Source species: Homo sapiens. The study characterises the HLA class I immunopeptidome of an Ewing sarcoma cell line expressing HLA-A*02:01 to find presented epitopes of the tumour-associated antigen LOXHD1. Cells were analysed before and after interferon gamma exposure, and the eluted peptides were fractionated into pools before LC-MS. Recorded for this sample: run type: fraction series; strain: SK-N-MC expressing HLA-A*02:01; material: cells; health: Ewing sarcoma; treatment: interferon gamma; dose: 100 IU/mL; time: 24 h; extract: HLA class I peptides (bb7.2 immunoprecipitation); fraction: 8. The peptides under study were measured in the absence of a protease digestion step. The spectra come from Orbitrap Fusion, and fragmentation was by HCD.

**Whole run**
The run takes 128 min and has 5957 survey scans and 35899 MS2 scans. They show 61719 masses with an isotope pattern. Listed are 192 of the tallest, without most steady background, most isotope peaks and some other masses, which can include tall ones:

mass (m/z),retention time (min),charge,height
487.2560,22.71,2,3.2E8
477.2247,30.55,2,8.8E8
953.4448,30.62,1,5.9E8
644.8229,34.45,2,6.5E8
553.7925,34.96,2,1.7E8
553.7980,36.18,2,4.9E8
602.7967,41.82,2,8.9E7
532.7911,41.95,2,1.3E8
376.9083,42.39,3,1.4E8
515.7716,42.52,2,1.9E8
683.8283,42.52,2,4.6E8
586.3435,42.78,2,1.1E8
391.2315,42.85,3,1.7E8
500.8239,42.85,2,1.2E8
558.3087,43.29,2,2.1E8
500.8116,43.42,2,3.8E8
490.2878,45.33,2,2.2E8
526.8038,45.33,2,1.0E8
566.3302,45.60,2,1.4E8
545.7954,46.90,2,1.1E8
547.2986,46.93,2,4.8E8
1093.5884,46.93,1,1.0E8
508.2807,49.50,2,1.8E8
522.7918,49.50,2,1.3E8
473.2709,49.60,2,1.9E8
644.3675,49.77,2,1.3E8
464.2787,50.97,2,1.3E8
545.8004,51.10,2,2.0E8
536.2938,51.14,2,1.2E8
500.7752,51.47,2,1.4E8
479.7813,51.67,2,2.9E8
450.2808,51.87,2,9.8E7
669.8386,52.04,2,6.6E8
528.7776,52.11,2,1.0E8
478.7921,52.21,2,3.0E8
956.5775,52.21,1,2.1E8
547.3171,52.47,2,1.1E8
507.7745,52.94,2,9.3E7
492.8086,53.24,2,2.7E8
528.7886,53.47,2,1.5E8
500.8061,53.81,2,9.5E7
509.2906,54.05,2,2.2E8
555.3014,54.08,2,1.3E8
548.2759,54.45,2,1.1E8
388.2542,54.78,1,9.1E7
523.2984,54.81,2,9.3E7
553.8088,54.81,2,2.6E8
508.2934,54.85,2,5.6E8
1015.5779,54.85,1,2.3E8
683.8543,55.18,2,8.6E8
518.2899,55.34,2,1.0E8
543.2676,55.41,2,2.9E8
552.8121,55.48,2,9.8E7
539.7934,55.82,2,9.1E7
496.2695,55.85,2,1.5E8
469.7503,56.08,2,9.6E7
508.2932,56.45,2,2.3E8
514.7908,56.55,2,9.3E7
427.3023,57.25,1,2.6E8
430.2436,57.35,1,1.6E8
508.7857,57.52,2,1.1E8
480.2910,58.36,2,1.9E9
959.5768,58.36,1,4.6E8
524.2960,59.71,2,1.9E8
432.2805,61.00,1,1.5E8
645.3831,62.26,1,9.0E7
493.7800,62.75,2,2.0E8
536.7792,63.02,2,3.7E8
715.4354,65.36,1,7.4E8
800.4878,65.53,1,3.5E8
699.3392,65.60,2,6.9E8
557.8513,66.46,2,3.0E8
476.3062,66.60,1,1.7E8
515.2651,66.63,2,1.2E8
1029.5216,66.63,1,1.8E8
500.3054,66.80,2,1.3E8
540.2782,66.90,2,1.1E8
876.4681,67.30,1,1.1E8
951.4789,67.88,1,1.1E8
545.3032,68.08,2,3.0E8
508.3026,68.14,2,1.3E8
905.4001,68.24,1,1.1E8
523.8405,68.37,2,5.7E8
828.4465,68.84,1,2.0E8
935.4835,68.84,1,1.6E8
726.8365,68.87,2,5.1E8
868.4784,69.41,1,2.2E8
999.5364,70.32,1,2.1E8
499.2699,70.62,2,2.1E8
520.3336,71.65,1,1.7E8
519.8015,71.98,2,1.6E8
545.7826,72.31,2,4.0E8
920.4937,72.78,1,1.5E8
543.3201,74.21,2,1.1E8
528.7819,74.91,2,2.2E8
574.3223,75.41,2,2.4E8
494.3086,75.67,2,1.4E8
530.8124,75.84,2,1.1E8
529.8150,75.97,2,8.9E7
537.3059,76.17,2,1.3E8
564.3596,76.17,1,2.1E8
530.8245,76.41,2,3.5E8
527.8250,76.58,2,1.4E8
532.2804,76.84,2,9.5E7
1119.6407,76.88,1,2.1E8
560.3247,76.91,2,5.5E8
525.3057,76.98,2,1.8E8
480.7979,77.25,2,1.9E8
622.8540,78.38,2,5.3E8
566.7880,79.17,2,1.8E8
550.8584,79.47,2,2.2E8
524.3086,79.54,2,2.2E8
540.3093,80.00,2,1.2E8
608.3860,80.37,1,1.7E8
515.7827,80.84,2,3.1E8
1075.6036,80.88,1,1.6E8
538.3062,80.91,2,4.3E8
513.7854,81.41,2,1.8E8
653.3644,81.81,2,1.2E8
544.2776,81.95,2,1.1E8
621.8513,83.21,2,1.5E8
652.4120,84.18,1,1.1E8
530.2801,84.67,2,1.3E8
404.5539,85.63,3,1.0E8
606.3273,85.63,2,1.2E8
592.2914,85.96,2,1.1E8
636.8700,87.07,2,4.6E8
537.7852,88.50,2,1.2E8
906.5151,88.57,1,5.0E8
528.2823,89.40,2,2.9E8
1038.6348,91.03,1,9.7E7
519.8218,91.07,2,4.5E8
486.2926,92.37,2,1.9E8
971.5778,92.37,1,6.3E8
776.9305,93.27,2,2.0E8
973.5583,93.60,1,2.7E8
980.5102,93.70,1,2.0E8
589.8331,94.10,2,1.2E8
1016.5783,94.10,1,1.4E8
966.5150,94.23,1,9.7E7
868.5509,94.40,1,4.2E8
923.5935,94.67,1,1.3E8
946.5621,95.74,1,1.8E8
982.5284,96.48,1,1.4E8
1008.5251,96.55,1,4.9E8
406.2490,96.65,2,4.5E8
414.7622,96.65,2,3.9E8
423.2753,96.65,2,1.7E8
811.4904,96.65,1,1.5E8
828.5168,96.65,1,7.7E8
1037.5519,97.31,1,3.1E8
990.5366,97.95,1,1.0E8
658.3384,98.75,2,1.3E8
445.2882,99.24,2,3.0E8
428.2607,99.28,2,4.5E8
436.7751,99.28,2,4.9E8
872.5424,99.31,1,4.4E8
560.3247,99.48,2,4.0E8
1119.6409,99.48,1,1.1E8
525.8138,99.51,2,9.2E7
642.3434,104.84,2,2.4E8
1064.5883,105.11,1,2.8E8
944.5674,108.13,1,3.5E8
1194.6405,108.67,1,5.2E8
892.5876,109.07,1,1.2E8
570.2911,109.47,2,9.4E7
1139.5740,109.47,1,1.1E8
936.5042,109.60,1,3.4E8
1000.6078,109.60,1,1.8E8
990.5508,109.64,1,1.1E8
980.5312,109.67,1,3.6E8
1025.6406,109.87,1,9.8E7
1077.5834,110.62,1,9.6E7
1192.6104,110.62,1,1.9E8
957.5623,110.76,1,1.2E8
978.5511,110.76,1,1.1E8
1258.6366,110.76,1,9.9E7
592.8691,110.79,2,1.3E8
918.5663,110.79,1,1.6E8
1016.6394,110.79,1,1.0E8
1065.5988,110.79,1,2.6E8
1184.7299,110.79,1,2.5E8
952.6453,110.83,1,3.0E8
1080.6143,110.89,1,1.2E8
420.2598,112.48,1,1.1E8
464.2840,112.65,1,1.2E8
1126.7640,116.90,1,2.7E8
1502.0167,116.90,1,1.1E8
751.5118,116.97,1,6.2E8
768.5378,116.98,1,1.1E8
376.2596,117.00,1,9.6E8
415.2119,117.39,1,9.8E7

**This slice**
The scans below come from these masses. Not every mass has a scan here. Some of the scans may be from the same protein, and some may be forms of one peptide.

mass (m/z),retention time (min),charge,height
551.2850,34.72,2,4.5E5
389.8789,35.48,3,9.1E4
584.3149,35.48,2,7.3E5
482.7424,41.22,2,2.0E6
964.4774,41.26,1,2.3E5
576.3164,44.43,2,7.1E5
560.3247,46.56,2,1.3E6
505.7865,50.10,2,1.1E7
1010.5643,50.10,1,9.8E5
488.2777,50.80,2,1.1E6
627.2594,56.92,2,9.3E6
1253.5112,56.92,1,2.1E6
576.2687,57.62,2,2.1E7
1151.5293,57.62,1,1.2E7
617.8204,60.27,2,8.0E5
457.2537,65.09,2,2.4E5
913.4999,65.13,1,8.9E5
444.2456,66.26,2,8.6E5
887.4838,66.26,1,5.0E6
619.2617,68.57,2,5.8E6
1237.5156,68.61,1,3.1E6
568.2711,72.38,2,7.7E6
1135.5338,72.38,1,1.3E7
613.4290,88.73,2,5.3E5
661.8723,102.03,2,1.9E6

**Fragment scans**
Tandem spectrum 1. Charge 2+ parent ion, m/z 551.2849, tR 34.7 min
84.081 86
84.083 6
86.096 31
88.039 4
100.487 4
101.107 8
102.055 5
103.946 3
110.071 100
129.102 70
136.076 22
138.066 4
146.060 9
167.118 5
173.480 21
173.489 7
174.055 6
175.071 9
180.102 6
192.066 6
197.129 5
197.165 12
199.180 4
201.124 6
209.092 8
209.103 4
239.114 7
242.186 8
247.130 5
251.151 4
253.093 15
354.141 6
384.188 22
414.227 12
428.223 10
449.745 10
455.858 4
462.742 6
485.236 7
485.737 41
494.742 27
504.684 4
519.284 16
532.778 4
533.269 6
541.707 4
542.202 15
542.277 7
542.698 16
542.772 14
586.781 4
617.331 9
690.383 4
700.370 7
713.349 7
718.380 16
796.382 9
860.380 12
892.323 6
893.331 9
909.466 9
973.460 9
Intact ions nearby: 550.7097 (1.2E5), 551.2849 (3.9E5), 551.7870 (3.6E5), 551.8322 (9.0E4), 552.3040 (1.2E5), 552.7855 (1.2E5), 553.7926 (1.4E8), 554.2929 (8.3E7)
Matches:
1. KLVM[+15.9949]ETIHD, moderate
Peak labels: 84.081 Imm-K-NH3, 86.096 Imm-L/I, 88.039 Imm-D, 101.107 a1, 102.055 Imm-E, 110.071 Imm-H, 242.186 b2, 253.093 y2-H2O, 384.188 y3, 485.236 y4, 519.284 parent-CH4SO 2+, 542.277 parent-H2O 2+, 542.772 parent-NH3 2+, 617.331 b5, 690.383 a6, 700.370 b6-H2O, 718.380 b6, 796.382 y7-CH4SO, 860.380 y7, 909.466 y8-CH4SO, 973.460 y8

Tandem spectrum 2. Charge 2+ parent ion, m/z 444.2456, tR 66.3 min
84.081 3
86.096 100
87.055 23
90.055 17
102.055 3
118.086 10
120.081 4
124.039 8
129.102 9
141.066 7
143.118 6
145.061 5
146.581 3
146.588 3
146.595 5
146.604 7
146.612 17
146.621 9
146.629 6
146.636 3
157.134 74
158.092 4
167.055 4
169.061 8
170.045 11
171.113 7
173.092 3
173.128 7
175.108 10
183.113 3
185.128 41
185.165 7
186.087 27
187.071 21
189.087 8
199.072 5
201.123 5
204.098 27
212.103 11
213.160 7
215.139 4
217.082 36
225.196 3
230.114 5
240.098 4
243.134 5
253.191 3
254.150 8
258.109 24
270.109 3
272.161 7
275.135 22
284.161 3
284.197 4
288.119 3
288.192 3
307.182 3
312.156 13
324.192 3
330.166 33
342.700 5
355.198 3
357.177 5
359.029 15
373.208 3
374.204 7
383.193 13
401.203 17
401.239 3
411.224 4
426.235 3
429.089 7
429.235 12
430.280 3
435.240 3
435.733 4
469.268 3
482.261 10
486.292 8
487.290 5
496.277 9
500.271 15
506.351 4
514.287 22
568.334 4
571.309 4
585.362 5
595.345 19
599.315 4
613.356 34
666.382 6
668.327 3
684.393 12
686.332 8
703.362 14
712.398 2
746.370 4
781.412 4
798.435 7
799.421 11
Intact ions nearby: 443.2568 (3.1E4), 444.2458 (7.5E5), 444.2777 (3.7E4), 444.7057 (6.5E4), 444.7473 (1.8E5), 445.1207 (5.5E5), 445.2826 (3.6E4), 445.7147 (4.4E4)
Matches:
1. ALSELVANA, very strong
Peak labels: 86.096 Imm-L/I, 87.055 Imm-N, 90.055 y1, 102.055 Imm-E, 143.118 internal VA-CO, 157.134 a2, 171.113 internal VA, 173.128 internal LS-CO, 183.113 internal LS-H2O, 185.128 b2, 185.165 internal LV-CO, 186.087 y2-H2O, 187.071 y2-NH3, 189.087 internal SE-CO, 199.072 internal SE-H2O, 201.123 internal LS, 204.098 y2, 213.160 internal LV, 215.139 internal EL-CO, 217.082 internal SE, 243.134 internal EL, 254.150 b3-H2O, 258.109 y3-NH3, 272.161 b3, 275.135 y3, 284.197 internal LVA, 312.156 internal LSE-H2O, 330.166 internal LSE, 357.177 y4-NH3, 373.208 a4, 374.204 y4, 383.193 b4-H2O, 401.203 b4, 429.235 internal SELV, 435.240 parent-H2O 2+, 435.733 parent-NH3 2+, 486.292 a5, 487.290 y5, 496.277 b5-H2O, 514.287 b5, 585.362 a6, 595.345 b6-H2O, 613.356 b6, 666.382 b7-H2O, 684.393 b7, 686.332 y7-NH3, 703.362 y7, 781.412 b8-NH3, 798.435 b8, 799.421 y8-NH3

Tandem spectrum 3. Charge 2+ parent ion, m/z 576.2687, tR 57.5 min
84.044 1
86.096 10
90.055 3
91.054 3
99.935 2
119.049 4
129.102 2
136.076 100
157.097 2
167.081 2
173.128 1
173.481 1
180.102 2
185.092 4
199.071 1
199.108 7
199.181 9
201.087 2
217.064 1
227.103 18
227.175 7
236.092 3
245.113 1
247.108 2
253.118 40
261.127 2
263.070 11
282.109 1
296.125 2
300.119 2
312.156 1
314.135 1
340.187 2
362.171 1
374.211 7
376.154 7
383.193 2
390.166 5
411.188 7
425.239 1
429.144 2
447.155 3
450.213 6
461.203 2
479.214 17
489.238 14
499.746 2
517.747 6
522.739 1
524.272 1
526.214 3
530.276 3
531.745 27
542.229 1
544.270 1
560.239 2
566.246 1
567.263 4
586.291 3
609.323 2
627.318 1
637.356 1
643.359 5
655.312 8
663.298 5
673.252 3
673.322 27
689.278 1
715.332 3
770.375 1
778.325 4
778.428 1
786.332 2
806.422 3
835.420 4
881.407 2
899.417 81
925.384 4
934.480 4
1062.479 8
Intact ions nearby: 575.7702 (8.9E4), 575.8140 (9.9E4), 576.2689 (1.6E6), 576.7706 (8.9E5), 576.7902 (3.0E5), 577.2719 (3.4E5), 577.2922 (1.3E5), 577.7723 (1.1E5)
Matches:
1. ILM[+15.9949]DPSPEYA, very strong
Peak labels: 84.044 Imm-E-H2O, 86.096 Imm-L/I, 90.055 y1, 136.076 Imm-Y, 157.097 internal PS-CO, 167.081 internal PS-H2O, 185.092 internal PS, 199.108 internal PE-CO, 199.181 a2, 227.103 internal PE, 227.175 b2, 253.118 y2, 261.127 internal LM[+15.9949], 263.070 internal M[+15.9949]D, 282.109 internal DPS-H2O, 296.125 internal SPE-H2O, 300.119 internal DPS, 314.135 internal SPE, 374.211 b3, 376.154 internal LM[+15.9949]D, 390.166 internal PEY, 411.188 internal PSPE, 425.239 b4-CH4SO, 447.155 internal M[+15.9949]DPS, 461.203 y4-H2O, 479.214 y4, 489.238 b4, 544.270 parent-CH4SO 2+, 566.246 y5, 567.263 parent-H2O 2+, 586.291 b5, 609.323 b6-CH4SO, 655.312 b6-H2O, 663.298 y6, 673.322 b6, 770.375 b7, 778.325 y7, 835.420 b8-CH4SO, 881.407 b8-H2O, 899.417 b8, 1062.479 b9

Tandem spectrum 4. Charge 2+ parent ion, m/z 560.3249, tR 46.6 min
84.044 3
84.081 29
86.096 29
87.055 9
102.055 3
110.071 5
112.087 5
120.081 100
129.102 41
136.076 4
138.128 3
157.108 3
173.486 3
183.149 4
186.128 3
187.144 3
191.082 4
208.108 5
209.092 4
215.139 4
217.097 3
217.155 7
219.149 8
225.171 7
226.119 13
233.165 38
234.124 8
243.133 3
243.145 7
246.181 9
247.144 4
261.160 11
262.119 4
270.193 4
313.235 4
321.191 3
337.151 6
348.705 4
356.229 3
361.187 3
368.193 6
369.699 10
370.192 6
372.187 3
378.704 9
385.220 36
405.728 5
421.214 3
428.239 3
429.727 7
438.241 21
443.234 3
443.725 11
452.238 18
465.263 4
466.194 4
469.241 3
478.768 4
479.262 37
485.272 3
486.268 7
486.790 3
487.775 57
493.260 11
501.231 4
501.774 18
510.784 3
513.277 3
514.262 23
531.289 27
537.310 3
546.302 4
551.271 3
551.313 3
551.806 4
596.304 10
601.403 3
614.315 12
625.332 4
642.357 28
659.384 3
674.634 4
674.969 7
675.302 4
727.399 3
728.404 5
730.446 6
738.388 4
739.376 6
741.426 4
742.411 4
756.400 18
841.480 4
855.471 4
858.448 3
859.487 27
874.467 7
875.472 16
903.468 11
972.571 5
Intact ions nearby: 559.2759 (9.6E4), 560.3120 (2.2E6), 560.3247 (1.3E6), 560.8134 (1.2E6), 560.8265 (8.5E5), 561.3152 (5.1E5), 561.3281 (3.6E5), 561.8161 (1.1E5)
Matches:
1. FLEENKIKV, very strong
Peak labels: 84.044 Imm-E-H2O, 84.081 Imm-K-NH3, 86.096 Imm-L/I, 87.055 Imm-N, 102.055 Imm-E, 120.081 Imm-F, 233.165 a2, 246.181 y2, 261.160 b2, 356.229 internal NKI, 372.187 internal ENK, 485.272 internal ENKI, 486.790 y8 2+, 501.231 b4-H2O, 551.806 parent-NH3 2+, 601.403 y5, 730.446 y6, 841.480 y7-H2O, 859.487 y7, 874.467 b7, 972.571 y8
Likely co-fragmented peptide: RIDEKNFVV, charge 2, m/z 560.31; its peaks: 217.155 y2, 270.193 b2, 385.220 b3, 514.262 b4, 642.357 b5, 756.400 b6, 903.468 b7

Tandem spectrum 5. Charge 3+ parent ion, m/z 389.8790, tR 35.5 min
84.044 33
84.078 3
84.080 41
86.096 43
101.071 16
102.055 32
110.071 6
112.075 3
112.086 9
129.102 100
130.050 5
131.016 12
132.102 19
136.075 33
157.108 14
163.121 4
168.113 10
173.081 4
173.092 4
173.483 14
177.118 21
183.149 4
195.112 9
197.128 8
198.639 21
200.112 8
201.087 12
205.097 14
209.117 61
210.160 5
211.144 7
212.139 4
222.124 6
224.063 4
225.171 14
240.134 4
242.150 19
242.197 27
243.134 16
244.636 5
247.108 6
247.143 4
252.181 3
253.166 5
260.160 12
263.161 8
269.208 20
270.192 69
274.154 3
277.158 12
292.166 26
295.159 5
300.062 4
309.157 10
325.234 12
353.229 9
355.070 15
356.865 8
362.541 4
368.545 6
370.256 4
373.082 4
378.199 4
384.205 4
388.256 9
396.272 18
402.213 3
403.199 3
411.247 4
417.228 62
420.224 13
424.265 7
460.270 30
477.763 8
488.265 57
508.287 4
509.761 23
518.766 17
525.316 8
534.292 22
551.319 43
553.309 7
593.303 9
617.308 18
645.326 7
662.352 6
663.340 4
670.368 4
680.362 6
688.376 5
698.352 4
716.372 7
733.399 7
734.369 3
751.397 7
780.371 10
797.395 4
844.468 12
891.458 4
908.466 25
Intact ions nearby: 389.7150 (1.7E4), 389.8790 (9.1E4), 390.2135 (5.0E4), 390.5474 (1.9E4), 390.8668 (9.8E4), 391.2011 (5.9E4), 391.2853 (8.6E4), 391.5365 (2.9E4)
Matches:
1. RLM[+15.9949]AEYKQL, very strong
Peak labels: 84.044 Imm-E-H2O, 84.080 Imm-K-NH3, 86.096 Imm-L/I, 101.071 Imm-Q, 102.055 Imm-E, 112.086 Imm-R-NH3, 132.102 y1, 136.075 Imm-Y, 173.092 internal AE-CO, 200.112 b3-H2O 2+, 201.087 internal AE, 209.117 b3 2+, 242.150 y2-H2O, 242.197 a2, 243.134 y2-NH3, 244.636 b4 2+, 252.181 b2-H2O, 253.166 b2-NH3, 260.160 y2, 270.192 b2, 292.166 internal YK, 309.157 b5 2+, 353.229 b3-CH4SO, 368.545 parent-CH4SO 3+, 384.205 parent-NH3 3+, 388.256 y3, 417.228 b3, 420.224 internal YKQ, 424.265 b4-CH4SO, 460.270 a4, 488.265 b4, 509.761 b8-H2O 2+, 518.766 b8 2+, 534.292 y4-NH3, 551.319 y4, 553.309 b5-CH4SO, 617.308 b5, 662.352 y5-H2O, 663.340 y5-NH3, 680.362 y5, 716.372 b6-CH4SO, 734.369 y6-NH3, 751.397 y6, 780.371 b6, 844.468 b7-CH4SO, 908.466 b7

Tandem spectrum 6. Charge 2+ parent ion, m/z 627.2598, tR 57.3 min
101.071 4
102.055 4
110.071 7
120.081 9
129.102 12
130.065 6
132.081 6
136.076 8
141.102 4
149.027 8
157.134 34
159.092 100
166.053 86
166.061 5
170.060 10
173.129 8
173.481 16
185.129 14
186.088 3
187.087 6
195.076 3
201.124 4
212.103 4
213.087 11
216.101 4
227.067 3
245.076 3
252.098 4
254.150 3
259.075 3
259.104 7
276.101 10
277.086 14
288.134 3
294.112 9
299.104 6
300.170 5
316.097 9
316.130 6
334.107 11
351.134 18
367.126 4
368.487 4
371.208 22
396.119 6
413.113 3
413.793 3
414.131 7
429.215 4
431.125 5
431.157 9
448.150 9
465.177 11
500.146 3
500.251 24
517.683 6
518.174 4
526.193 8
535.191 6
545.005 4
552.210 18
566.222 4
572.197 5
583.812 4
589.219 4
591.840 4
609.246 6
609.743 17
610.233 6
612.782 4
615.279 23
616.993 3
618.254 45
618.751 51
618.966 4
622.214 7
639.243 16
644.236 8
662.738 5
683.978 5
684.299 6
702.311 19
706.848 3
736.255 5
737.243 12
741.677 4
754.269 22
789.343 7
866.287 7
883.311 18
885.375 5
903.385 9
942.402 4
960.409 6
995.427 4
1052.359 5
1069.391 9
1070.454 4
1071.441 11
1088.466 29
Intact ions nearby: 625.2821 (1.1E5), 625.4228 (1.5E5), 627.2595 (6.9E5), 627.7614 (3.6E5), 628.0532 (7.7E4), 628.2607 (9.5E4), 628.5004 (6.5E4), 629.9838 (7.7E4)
Matches:
1. ALWEDSSNGQM[+15.9949], very strong
Peak labels: 101.071 Imm-Q, 102.055 Imm-E, 157.134 a2, 159.092 Imm-W, 166.053 y1, 185.129 b2, 186.088 internal GQ, 227.067 internal ED-H2O, 245.076 internal ED, 259.104 internal SNG, 276.101 y2-H2O, 277.086 y2-NH3, 288.134 internal WE-CO, 294.112 y2, 300.170 internal LW, 316.130 internal WE, 334.107 y3-NH3, 351.134 y3, 371.208 b3, 429.215 internal LWE, 431.157 internal WED, 448.150 y4-NH3, 465.177 y4, 500.251 b4, 552.210 y5, 615.279 b5, 618.254 parent-H2O 2+, 618.751 parent-NH3 2+, 622.214 y6-NH3, 639.243 y6, 684.299 b6-H2O, 702.311 b6, 736.255 y7-H2O, 737.243 y7-NH3, 754.269 y7, 789.343 b7, 866.287 y8-NH3, 883.311 y8, 885.375 b8-H2O, 903.385 b8, 942.402 b9-H2O, 960.409 b9, 1052.359 y9-NH3, 1069.391 y9, 1070.454 b10-H2O, 1071.441 b10-NH3, 1088.466 b10

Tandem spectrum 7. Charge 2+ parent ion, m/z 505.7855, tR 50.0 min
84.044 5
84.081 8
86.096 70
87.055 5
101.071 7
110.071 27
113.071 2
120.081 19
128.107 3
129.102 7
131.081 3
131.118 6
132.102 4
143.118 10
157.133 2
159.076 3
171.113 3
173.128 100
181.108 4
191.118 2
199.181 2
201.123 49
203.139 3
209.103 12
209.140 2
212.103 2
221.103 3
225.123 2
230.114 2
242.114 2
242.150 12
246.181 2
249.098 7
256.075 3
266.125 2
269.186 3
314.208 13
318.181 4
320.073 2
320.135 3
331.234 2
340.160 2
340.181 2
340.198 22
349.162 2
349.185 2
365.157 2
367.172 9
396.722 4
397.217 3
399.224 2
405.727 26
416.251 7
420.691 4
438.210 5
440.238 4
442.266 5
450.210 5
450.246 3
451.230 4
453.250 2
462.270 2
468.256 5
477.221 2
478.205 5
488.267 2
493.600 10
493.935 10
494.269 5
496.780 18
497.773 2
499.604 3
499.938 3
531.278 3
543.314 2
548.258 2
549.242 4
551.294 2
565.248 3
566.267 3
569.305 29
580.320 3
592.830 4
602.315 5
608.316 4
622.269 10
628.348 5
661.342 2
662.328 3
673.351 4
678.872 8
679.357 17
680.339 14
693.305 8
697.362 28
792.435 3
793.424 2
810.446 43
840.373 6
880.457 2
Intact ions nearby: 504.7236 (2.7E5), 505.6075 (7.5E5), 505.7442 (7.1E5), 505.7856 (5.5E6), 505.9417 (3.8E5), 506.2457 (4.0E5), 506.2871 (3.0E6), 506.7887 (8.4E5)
Matches:
1. SLLQTQHAL, very strong
Peak labels: 84.044 Imm-Q-NH3, 86.096 Imm-L/I, 101.071 Imm-Q, 110.071 Imm-H, 132.102 y1, 173.128 a2, 181.108 internal HA-CO, 201.123 b2, 203.139 y2, 209.103 internal HA, 212.103 internal QT-H2O, 230.114 internal QT, 242.150 internal LQ, 266.125 internal QH, 314.208 b3, 340.181 y6-H2O 2+, 340.198 y3, 349.162 internal TQH-H2O, 349.185 y6 2+, 367.172 internal TQH, 396.722 y7-H2O 2+, 397.217 y7-NH3 2+, 405.727 y7 2+, 438.210 internal TQHA, 440.238 b8 2+, 442.266 b4, 450.246 y4-H2O, 451.230 y4-NH3, 462.270 y8 2+, 468.256 y4, 496.780 parent-H2O 2+, 543.314 b5, 551.294 y5-H2O, 569.305 y5, 679.357 y6-H2O, 680.339 y6-NH3, 697.362 y6, 792.435 y7-H2O, 793.424 y7-NH3, 810.446 y7

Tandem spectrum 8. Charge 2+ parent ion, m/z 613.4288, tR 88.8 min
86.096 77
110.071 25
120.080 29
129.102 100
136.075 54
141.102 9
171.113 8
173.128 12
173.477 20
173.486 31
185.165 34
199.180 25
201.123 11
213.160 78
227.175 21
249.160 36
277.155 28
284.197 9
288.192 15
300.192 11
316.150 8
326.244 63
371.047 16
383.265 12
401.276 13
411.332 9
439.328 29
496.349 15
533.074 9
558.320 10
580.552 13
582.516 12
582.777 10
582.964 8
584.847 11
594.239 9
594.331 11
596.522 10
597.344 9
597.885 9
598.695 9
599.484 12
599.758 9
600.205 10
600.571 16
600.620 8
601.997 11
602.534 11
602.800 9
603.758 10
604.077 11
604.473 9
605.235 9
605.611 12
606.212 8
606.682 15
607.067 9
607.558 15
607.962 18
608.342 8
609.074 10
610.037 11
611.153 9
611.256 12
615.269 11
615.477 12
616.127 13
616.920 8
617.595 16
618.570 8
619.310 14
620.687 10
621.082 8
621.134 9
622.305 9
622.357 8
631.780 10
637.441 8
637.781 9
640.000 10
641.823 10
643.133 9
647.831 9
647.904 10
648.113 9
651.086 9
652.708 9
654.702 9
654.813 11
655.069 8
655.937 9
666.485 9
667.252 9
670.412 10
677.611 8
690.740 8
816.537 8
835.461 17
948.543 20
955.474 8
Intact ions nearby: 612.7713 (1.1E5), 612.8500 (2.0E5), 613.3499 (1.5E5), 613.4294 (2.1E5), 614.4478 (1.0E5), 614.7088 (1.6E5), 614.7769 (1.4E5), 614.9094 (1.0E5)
Matches: unknown

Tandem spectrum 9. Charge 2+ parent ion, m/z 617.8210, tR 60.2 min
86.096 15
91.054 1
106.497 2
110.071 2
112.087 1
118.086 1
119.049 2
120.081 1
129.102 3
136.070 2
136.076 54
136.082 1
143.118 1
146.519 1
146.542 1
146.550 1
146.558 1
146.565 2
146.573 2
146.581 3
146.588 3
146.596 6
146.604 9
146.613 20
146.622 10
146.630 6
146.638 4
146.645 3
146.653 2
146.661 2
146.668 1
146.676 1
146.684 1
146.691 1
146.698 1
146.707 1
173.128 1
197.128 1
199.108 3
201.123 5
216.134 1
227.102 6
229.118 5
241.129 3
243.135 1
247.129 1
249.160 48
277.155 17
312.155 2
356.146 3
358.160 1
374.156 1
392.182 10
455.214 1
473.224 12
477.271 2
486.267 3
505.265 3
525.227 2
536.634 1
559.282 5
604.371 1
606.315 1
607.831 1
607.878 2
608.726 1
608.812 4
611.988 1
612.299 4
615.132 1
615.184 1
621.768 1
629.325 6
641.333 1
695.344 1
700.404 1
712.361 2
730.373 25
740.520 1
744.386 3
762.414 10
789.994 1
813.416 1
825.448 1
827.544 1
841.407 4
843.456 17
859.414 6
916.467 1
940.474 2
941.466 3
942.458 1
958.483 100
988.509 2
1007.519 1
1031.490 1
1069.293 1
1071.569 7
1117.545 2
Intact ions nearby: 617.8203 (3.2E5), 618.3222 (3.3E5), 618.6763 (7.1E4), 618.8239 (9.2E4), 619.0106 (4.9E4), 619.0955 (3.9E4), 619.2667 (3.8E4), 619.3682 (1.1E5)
Matches:
1. YIDITRPEEV, very strong
Peak labels: 86.096 Imm-L/I, 112.087 Imm-R-NH3, 118.086 y1, 136.076 Imm-Y, 199.108 internal PE-CO, 227.102 internal PE, 229.118 y2-H2O, 247.129 y2, 249.160 a2, 277.155 b2, 356.146 internal PEE, 358.160 y3-H2O, 392.182 b3, 455.214 y4-H2O, 473.224 y4, 477.271 a4, 486.267 internal DITR, 505.265 b4, 559.282 b9 2+, 606.315 b5, 608.812 parent-H2O 2+, 612.299 y5-NH3, 629.325 y5, 712.361 y6-H2O, 730.373 y6, 762.414 b6, 825.448 y7-H2O, 843.456 y7, 940.474 y8-H2O, 958.483 y8, 988.509 b8, 1071.569 y9, 1117.545 b9

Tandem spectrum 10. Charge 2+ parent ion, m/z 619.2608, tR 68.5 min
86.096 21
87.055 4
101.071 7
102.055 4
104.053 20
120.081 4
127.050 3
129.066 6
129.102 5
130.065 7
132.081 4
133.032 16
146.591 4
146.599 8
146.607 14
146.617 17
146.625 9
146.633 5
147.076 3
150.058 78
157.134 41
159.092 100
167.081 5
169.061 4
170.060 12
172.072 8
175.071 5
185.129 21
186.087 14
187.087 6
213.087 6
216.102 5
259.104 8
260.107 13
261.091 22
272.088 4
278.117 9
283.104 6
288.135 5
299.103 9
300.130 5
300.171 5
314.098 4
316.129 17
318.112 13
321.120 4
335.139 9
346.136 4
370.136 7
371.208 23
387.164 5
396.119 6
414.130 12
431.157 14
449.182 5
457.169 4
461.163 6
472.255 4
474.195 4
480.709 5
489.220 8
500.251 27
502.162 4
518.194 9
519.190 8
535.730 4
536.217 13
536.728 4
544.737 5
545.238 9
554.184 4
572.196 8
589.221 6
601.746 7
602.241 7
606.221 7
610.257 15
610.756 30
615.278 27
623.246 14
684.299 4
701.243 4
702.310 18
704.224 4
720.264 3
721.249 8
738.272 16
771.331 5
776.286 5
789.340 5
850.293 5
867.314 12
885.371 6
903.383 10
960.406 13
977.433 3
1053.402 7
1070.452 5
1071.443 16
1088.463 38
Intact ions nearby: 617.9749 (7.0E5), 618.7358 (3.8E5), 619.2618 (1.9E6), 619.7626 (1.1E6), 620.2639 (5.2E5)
Relative to scan 6, the neutral mass is about 16.00 Da lighter. The peaks in common include that scan's b3, b4, b5, b6, b7, b8, b9 and b10. Moved by the same mass: scan 6's y1 to 150.058, y2 to 278.117, y3 to 335.139, y4 to 449.182, y5 to 536.217.
Matches:
1. ALWEDSSNGQM, very strong
Peak labels: 86.096 Imm-L/I, 87.055 Imm-N, 101.071 Imm-Q, 102.055 Imm-E, 104.053 Imm-M, 147.076 internal SS-CO, 150.058 y1, 157.134 a2, 159.092 Imm-W, 172.072 internal NG, 175.071 internal SS, 185.129 b2, 186.087 internal GQ, 259.104 internal SNG, 260.107 y2-H2O, 261.091 y2-NH3, 278.117 y2, 288.135 internal WE-CO, 300.130 internal NGQ, 300.171 internal LW, 316.129 internal WE, 318.112 y3-NH3, 335.139 y3, 346.136 internal SSNG, 371.208 b3, 387.164 internal SNGQ, 431.157 internal WED, 449.182 y4, 472.255 a4, 500.251 b4, 519.190 y5-NH3, 536.217 y5, 606.221 y6-NH3, 610.257 parent-H2O 2+, 615.278 b5, 623.246 y6, 684.299 b6-H2O, 702.310 b6, 720.264 y7-H2O, 721.249 y7-NH3, 738.272 y7, 771.331 b7-H2O, 789.340 b7, 850.293 y8-NH3, 867.314 y8, 885.371 b8-H2O, 903.383 b8, 960.406 b9, 1053.402 y9, 1070.452 b10-H2O, 1071.443 b10-NH3, 1088.463 b10

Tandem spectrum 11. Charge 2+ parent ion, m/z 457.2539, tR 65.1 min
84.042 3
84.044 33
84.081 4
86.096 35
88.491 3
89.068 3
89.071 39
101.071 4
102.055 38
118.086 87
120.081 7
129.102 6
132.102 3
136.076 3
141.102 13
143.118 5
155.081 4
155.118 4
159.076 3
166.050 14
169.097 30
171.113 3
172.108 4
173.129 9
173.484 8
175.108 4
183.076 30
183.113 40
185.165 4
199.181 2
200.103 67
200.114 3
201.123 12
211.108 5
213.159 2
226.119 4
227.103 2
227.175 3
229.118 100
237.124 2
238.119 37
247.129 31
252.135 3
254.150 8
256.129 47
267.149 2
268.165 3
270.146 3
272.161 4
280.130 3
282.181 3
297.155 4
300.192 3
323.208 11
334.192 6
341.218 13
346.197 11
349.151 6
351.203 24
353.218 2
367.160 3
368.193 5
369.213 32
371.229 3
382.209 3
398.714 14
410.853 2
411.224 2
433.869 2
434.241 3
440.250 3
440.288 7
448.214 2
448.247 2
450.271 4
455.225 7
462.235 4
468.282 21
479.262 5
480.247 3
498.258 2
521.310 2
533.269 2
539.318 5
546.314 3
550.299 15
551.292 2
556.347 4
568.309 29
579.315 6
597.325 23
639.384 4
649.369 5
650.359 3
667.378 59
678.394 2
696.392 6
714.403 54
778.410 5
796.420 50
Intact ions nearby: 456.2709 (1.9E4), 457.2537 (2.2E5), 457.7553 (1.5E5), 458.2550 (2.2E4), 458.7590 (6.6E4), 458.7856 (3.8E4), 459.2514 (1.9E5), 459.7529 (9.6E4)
Matches:
1. AQPASLVEV, very strong
Peak labels: 84.044 Imm-E-H2O, 86.096 Imm-L/I, 101.071 Imm-Q, 102.055 Imm-E, 118.086 y1, 141.102 internal PA-CO, 159.076 internal AS, 169.097 internal PA, 172.108 a2, 173.129 internal SL-CO, 183.076 b2-NH3, 183.113 internal SL-H2O, 185.165 internal LV-CO, 200.103 b2, 201.123 internal SL, 213.159 internal LV, 226.119 internal QP, 229.118 y2-H2O, 238.119 internal PAS-H2O, 247.129 y2, 254.150 internal ASL-H2O, 256.129 internal PAS, 272.161 internal ASL, 280.130 b3-NH3, 282.181 internal SLV-H2O, 297.155 b3, 300.192 internal SLV, 346.197 y3, 368.193 b4, 369.213 internal PASL, 371.229 internal ASLV, 448.247 parent-H2O 2+, 455.225 b5, 468.282 internal PASLV, 546.314 y5, 550.299 b6-H2O, 568.309 b6, 597.325 internal PASLVE, 639.384 a7, 649.369 b7-H2O, 667.378 b7, 696.392 y7-H2O, 714.403 y7, 778.410 b8-H2O, 796.420 b8

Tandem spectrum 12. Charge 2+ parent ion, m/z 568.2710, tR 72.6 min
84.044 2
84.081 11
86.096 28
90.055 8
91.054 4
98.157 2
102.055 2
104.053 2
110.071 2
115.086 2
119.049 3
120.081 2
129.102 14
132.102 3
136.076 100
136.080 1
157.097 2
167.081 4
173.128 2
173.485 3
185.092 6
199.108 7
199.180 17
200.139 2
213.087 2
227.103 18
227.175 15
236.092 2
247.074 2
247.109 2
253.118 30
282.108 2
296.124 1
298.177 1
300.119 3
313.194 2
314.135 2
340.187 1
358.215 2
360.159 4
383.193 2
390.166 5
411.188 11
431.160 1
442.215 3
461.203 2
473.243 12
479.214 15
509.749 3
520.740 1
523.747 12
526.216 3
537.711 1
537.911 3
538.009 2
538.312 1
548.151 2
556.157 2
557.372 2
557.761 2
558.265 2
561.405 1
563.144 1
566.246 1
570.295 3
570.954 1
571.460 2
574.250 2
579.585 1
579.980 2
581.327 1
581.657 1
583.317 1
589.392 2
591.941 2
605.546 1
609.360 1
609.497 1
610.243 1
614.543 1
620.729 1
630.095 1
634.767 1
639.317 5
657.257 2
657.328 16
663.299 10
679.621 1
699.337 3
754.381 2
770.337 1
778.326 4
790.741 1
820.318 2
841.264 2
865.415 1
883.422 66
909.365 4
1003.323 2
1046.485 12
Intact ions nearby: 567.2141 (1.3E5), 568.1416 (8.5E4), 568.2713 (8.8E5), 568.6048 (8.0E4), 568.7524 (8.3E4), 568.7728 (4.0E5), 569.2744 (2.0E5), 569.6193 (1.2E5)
Against scan 3, this peptide measures about 16.00 Da lighter. Shared peaks include that scan's b2, y1, y2, y4, y5, y6 and y7. Shifted by that mass: scan 3's b3 to 358.215, b4 to 473.243, b5 to 570.295, b6 to 657.328, b7 to 754.381.
Matches:
1. ILMDPSPEYA, very strong
Peak labels: 84.044 Imm-E-H2O, 86.096 Imm-L/I, 90.055 y1, 102.055 Imm-E, 104.053 Imm-M, 136.076 Imm-Y, 157.097 internal PS-CO, 167.081 internal PS-H2O, 185.092 internal PS, 199.108 internal PE-CO, 199.180 a2, 213.087 internal DP, 227.103 internal PE, 227.175 b2, 247.074 internal MD, 253.118 y2, 282.108 internal DPS-H2O, 296.124 internal SPE-H2O, 300.119 internal DPS, 314.135 internal SPE, 358.215 b3, 360.159 internal LMD, 390.166 internal PEY, 411.188 internal PSPE, 431.160 internal MDPS, 461.203 y4-H2O, 473.243 b4, 479.214 y4, 566.246 y5, 570.295 b5, 574.250 internal PSPEY, 639.317 b6-H2O, 657.328 b6, 663.299 y6, 754.381 b7, 778.326 y7, 865.415 b8-H2O, 883.422 b8, 909.365 y8, 1046.485 b9

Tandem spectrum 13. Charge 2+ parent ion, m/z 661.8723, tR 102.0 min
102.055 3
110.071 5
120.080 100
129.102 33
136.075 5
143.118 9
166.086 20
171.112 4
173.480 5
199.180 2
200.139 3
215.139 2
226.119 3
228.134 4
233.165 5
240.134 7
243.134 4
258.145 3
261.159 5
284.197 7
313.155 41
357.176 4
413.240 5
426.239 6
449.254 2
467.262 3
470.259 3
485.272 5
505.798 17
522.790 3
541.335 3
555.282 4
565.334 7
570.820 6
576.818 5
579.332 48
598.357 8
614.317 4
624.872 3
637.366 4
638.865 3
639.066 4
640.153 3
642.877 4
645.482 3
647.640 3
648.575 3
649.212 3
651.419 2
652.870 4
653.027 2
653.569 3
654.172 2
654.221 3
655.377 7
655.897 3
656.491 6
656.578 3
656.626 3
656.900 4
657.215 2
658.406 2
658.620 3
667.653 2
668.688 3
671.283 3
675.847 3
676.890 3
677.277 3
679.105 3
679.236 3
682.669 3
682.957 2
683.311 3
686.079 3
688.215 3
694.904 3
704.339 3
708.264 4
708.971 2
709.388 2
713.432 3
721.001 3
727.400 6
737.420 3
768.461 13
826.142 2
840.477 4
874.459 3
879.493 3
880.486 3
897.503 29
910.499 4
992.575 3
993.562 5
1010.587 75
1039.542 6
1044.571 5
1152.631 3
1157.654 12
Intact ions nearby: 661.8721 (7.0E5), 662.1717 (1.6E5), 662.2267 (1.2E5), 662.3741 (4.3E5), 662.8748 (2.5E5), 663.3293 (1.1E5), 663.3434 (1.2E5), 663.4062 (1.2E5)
Matches:
1. GLIEKNIELFF, very strong
Peak labels: 102.055 Imm-E, 120.080 Imm-F, 143.118 a2, 166.086 y1, 171.112 b2, 200.139 internal NI-CO, 215.139 internal IE-CO, 228.134 internal NI, 233.165 internal LF-CO, 240.134 internal EK-H2O, 243.134 internal IE, 258.145 internal EK, 261.159 internal LF, 284.197 b3, 313.155 y2, 357.176 internal NIE, 413.240 b4, 426.239 y3, 449.254 b8 2+, 470.259 internal NIEL, 485.272 internal IEKN, 505.798 b9 2+, 541.335 b5, 555.282 y4, 570.820 b10-NH3 2+, 576.818 y9 2+, 579.332 b10 2+, 637.366 b6-H2O, 652.870 parent-H2O 2+, 655.377 b6, 768.461 b7, 879.493 b8-H2O, 897.503 b8, 910.499 y7, 992.575 b9-H2O, 993.562 b9-NH3, 1010.587 b9, 1039.542 y8, 1152.631 y9, 1157.654 b10

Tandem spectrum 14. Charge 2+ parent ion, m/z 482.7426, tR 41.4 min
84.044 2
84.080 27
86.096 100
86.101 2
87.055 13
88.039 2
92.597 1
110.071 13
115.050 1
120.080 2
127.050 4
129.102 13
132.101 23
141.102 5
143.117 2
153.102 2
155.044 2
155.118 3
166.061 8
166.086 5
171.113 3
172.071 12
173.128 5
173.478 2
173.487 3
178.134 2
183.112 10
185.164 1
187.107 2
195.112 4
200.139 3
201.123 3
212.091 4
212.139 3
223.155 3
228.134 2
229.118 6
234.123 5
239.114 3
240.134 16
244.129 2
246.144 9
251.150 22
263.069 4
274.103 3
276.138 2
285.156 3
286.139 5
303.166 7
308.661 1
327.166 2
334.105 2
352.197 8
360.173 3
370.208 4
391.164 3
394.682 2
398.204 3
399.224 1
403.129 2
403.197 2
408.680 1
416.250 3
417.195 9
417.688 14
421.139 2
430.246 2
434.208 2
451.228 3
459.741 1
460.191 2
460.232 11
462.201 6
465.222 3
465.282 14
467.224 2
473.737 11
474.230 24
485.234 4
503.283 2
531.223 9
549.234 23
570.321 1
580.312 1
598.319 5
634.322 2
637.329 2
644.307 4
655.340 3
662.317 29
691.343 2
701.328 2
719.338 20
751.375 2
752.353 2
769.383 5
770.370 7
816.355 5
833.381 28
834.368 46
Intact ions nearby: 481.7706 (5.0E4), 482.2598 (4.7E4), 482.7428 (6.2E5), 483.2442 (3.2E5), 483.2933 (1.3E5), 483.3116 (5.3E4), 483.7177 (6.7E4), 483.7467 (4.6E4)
Matches:
1. KM[+15.9949]DASLGNL, very strong
Peak labels: 84.080 Imm-K-NH3, 86.096 Imm-L/I, 87.055 Imm-N, 88.039 Imm-D, 132.101 y1, 143.117 internal LG-CO, 171.113 internal LG, 172.071 internal GN, 173.128 internal SL-CO, 183.112 internal SL-H2O, 201.123 internal SL, 212.139 b2-CH4SO, 228.134 y2-H2O, 229.118 y2-NH3, 246.144 y2, 263.069 internal M[+15.9949]D, 274.103 internal DAS, 276.138 b2, 285.156 y3-H2O, 286.139 y3-NH3, 303.166 y3, 327.166 b3-CH4SO, 334.105 internal M[+15.9949]DA, 360.173 b7 2+, 391.164 b3, 398.204 b4-CH4SO, 399.224 y4-NH3, 408.680 b8-NH3 2+, 416.250 y4, 417.195 b8 2+, 421.139 internal M[+15.9949]DAS, 434.208 a4, 462.201 b4, 473.737 parent-H2O 2+, 474.230 parent-NH3 2+, 485.234 b5-CH4SO, 503.283 y5, 531.223 b5-H2O, 549.234 b5, 598.319 b6-CH4SO, 634.322 a6, 644.307 b6-H2O, 655.340 b7-CH4SO, 662.317 b6, 691.343 a7, 701.328 b7-H2O, 719.338 b7, 769.383 b8-CH4SO, 816.355 b8-NH3, 833.381 b8

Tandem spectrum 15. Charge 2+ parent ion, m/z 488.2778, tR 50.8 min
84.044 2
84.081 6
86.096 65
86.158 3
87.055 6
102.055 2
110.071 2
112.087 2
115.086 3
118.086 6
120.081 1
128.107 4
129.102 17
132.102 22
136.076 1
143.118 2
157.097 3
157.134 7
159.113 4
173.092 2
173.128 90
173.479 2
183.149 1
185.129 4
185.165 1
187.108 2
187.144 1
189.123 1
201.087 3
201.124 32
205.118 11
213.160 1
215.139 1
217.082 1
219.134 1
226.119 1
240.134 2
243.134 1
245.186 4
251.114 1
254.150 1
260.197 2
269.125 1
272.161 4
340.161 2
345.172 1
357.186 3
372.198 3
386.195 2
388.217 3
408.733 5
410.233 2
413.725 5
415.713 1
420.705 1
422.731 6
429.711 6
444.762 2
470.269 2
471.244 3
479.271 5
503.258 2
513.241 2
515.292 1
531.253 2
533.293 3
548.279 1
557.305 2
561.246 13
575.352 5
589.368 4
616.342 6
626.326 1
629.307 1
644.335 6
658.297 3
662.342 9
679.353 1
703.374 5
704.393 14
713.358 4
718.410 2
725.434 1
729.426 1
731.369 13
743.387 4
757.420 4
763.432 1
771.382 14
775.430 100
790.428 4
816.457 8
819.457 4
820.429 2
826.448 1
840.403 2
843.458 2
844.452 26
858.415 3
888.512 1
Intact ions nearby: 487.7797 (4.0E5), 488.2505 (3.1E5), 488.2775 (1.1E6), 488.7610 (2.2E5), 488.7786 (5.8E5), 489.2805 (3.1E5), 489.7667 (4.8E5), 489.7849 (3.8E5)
Matches:
1. SLAERSSLL, very strong
Peak labels: 84.044 Imm-E-H2O, 86.096 Imm-L/I, 102.055 Imm-E, 112.087 Imm-R-NH3, 132.102 y1, 157.134 internal LA-CO, 173.092 internal AE-CO, 173.128 a2, 185.129 internal LA, 201.087 internal AE, 201.124 b2, 245.186 y2, 254.150 b3-H2O, 272.161 b3, 357.186 b7-H2O 2+, 388.217 y7 2+, 413.725 b8-H2O 2+, 422.731 b8 2+, 444.762 y8 2+, 470.269 internal LAER, 479.271 parent-H2O 2+, 557.305 b5, 575.352 y5, 616.342 a6, 626.326 b6-H2O, 644.335 b6, 703.374 a7, 704.393 y6, 713.358 b7-H2O, 731.369 b7, 757.420 y7-H2O, 775.430 y7, 816.457 a8, 826.448 b8-H2O, 844.452 b8, 888.512 y8

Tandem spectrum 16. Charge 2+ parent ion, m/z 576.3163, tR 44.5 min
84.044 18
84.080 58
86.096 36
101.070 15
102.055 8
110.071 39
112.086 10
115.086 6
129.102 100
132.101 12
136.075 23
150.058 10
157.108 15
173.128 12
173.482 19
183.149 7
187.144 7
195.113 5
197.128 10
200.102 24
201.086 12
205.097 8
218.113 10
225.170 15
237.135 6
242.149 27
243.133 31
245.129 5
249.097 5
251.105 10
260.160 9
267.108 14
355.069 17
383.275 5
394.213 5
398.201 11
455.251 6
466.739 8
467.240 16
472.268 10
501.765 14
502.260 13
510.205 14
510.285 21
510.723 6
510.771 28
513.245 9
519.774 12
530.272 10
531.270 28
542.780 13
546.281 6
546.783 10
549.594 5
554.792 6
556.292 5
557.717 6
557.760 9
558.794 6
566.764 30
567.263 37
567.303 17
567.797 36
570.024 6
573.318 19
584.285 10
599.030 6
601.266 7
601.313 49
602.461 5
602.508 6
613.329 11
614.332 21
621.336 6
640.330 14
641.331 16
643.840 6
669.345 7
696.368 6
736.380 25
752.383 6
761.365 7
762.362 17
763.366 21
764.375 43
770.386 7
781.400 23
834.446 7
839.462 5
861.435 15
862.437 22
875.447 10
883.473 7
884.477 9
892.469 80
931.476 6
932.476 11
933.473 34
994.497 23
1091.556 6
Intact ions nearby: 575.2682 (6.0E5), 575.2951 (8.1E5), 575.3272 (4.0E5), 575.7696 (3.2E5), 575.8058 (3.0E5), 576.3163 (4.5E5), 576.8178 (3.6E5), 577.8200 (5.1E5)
Against scan 5, this peptide measures about 16.00 Da lighter. Recurring here: that scan's y1 and y2. Moved by the same mass, divided by the ion's charge: that scan's b4 to 472.268, b5 to 601.313, b6 to 764.375, b7 to 892.469, b8 2+ to 510.771.
Matches:
1. RLMAEYKQL, very strong
Peak labels: 84.044 Imm-E-H2O, 84.080 Imm-K-NH3, 86.096 Imm-L/I, 101.070 Imm-Q, 102.055 Imm-E, 112.086 Imm-R-NH3, 132.101 y1, 136.075 Imm-Y, 242.149 y2-H2O, 243.133 y2-NH3, 260.160 y2, 455.251 b4-NH3, 472.268 b4, 501.765 b8-H2O 2+, 502.260 b8-NH3 2+, 510.771 b8 2+, 567.303 parent-H2O 2+, 567.797 parent-NH3 2+, 573.318 a5, 584.285 b5-NH3, 601.313 b5, 736.380 a6, 764.375 b6, 875.447 b7-NH3, 892.469 b7

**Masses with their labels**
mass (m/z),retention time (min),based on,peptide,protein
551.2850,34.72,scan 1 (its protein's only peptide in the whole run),KLVM[+15.9949]ETIHD (uncertain),"MROH5, if the peptide is right (rests on one peptide)"
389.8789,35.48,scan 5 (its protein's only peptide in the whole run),RLM[+15.9949]AEYKQL,UBE2G2 (rests on one peptide)
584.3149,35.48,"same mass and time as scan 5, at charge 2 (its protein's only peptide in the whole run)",RLM[+15.9949]AEYKQL,UBE2G2 (rests on one peptide)
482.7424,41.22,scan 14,KM[+15.9949]DASLGNL,FAM3C
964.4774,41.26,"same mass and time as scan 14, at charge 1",KM[+15.9949]DASLGNL,FAM3C
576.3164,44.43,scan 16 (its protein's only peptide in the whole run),RLMAEYKQL,UBE2G2 (rests on one peptide)
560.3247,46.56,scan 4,FLEENKIKV,ARFIP2
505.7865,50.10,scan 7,SLLQTQHAL,ARFIP2
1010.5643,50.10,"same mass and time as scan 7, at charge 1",SLLQTQHAL,ARFIP2
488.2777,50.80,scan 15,SLAERSSLL,MACF1
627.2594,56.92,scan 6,ALWEDSSNGQM[+15.9949],DNMT1
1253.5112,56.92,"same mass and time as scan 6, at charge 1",ALWEDSSNGQM[+15.9949],DNMT1
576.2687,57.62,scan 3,ILM[+15.9949]DPSPEYA,DNMT1
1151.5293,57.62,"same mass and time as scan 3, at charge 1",ILM[+15.9949]DPSPEYA,DNMT1
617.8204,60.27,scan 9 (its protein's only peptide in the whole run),YIDITRPEEV,RTN1 (rests on one peptide)
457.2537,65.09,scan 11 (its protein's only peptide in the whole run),AQPASLVEV,CAND2 (rests on one peptide)
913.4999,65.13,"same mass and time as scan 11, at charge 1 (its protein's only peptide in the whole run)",AQPASLVEV,CAND2 (rests on one peptide)
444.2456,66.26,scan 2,ALSELVANA,MACF1
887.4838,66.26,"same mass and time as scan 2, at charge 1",ALSELVANA,MACF1
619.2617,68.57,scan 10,ALWEDSSNGQM,DNMT1
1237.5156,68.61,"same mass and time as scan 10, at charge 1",ALWEDSSNGQM,DNMT1
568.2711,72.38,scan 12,ILMDPSPEYA,DNMT1
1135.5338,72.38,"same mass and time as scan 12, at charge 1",ILMDPSPEYA,DNMT1
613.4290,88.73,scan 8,unknown,-
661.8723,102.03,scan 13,GLIEKNIELFF,DNMT1

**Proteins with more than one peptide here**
- Scans 2 and 15: 2 peptides of Microtubule-actin cross-linking factor 1, isoforms 1/2/3/4/5 (MACF1, Q9UPN3). These scans cover residues 4099-4107 and 6876-6884 of its 7388 residues.
- Scans 3, 6, 10, 12 and 13: 3 peptides of DNA (cytosine-5)-methyltransferase 1 (DNMT1, P26358). These scans cover residues 425-435, 487-496 and 781-791 of its 1616 residues.
- Scans 4 and 7: 2 peptides of Arfaptin-2 (ARFIP2, P53365). These scans cover residues 156-164 and 285-293 of its 341 residues.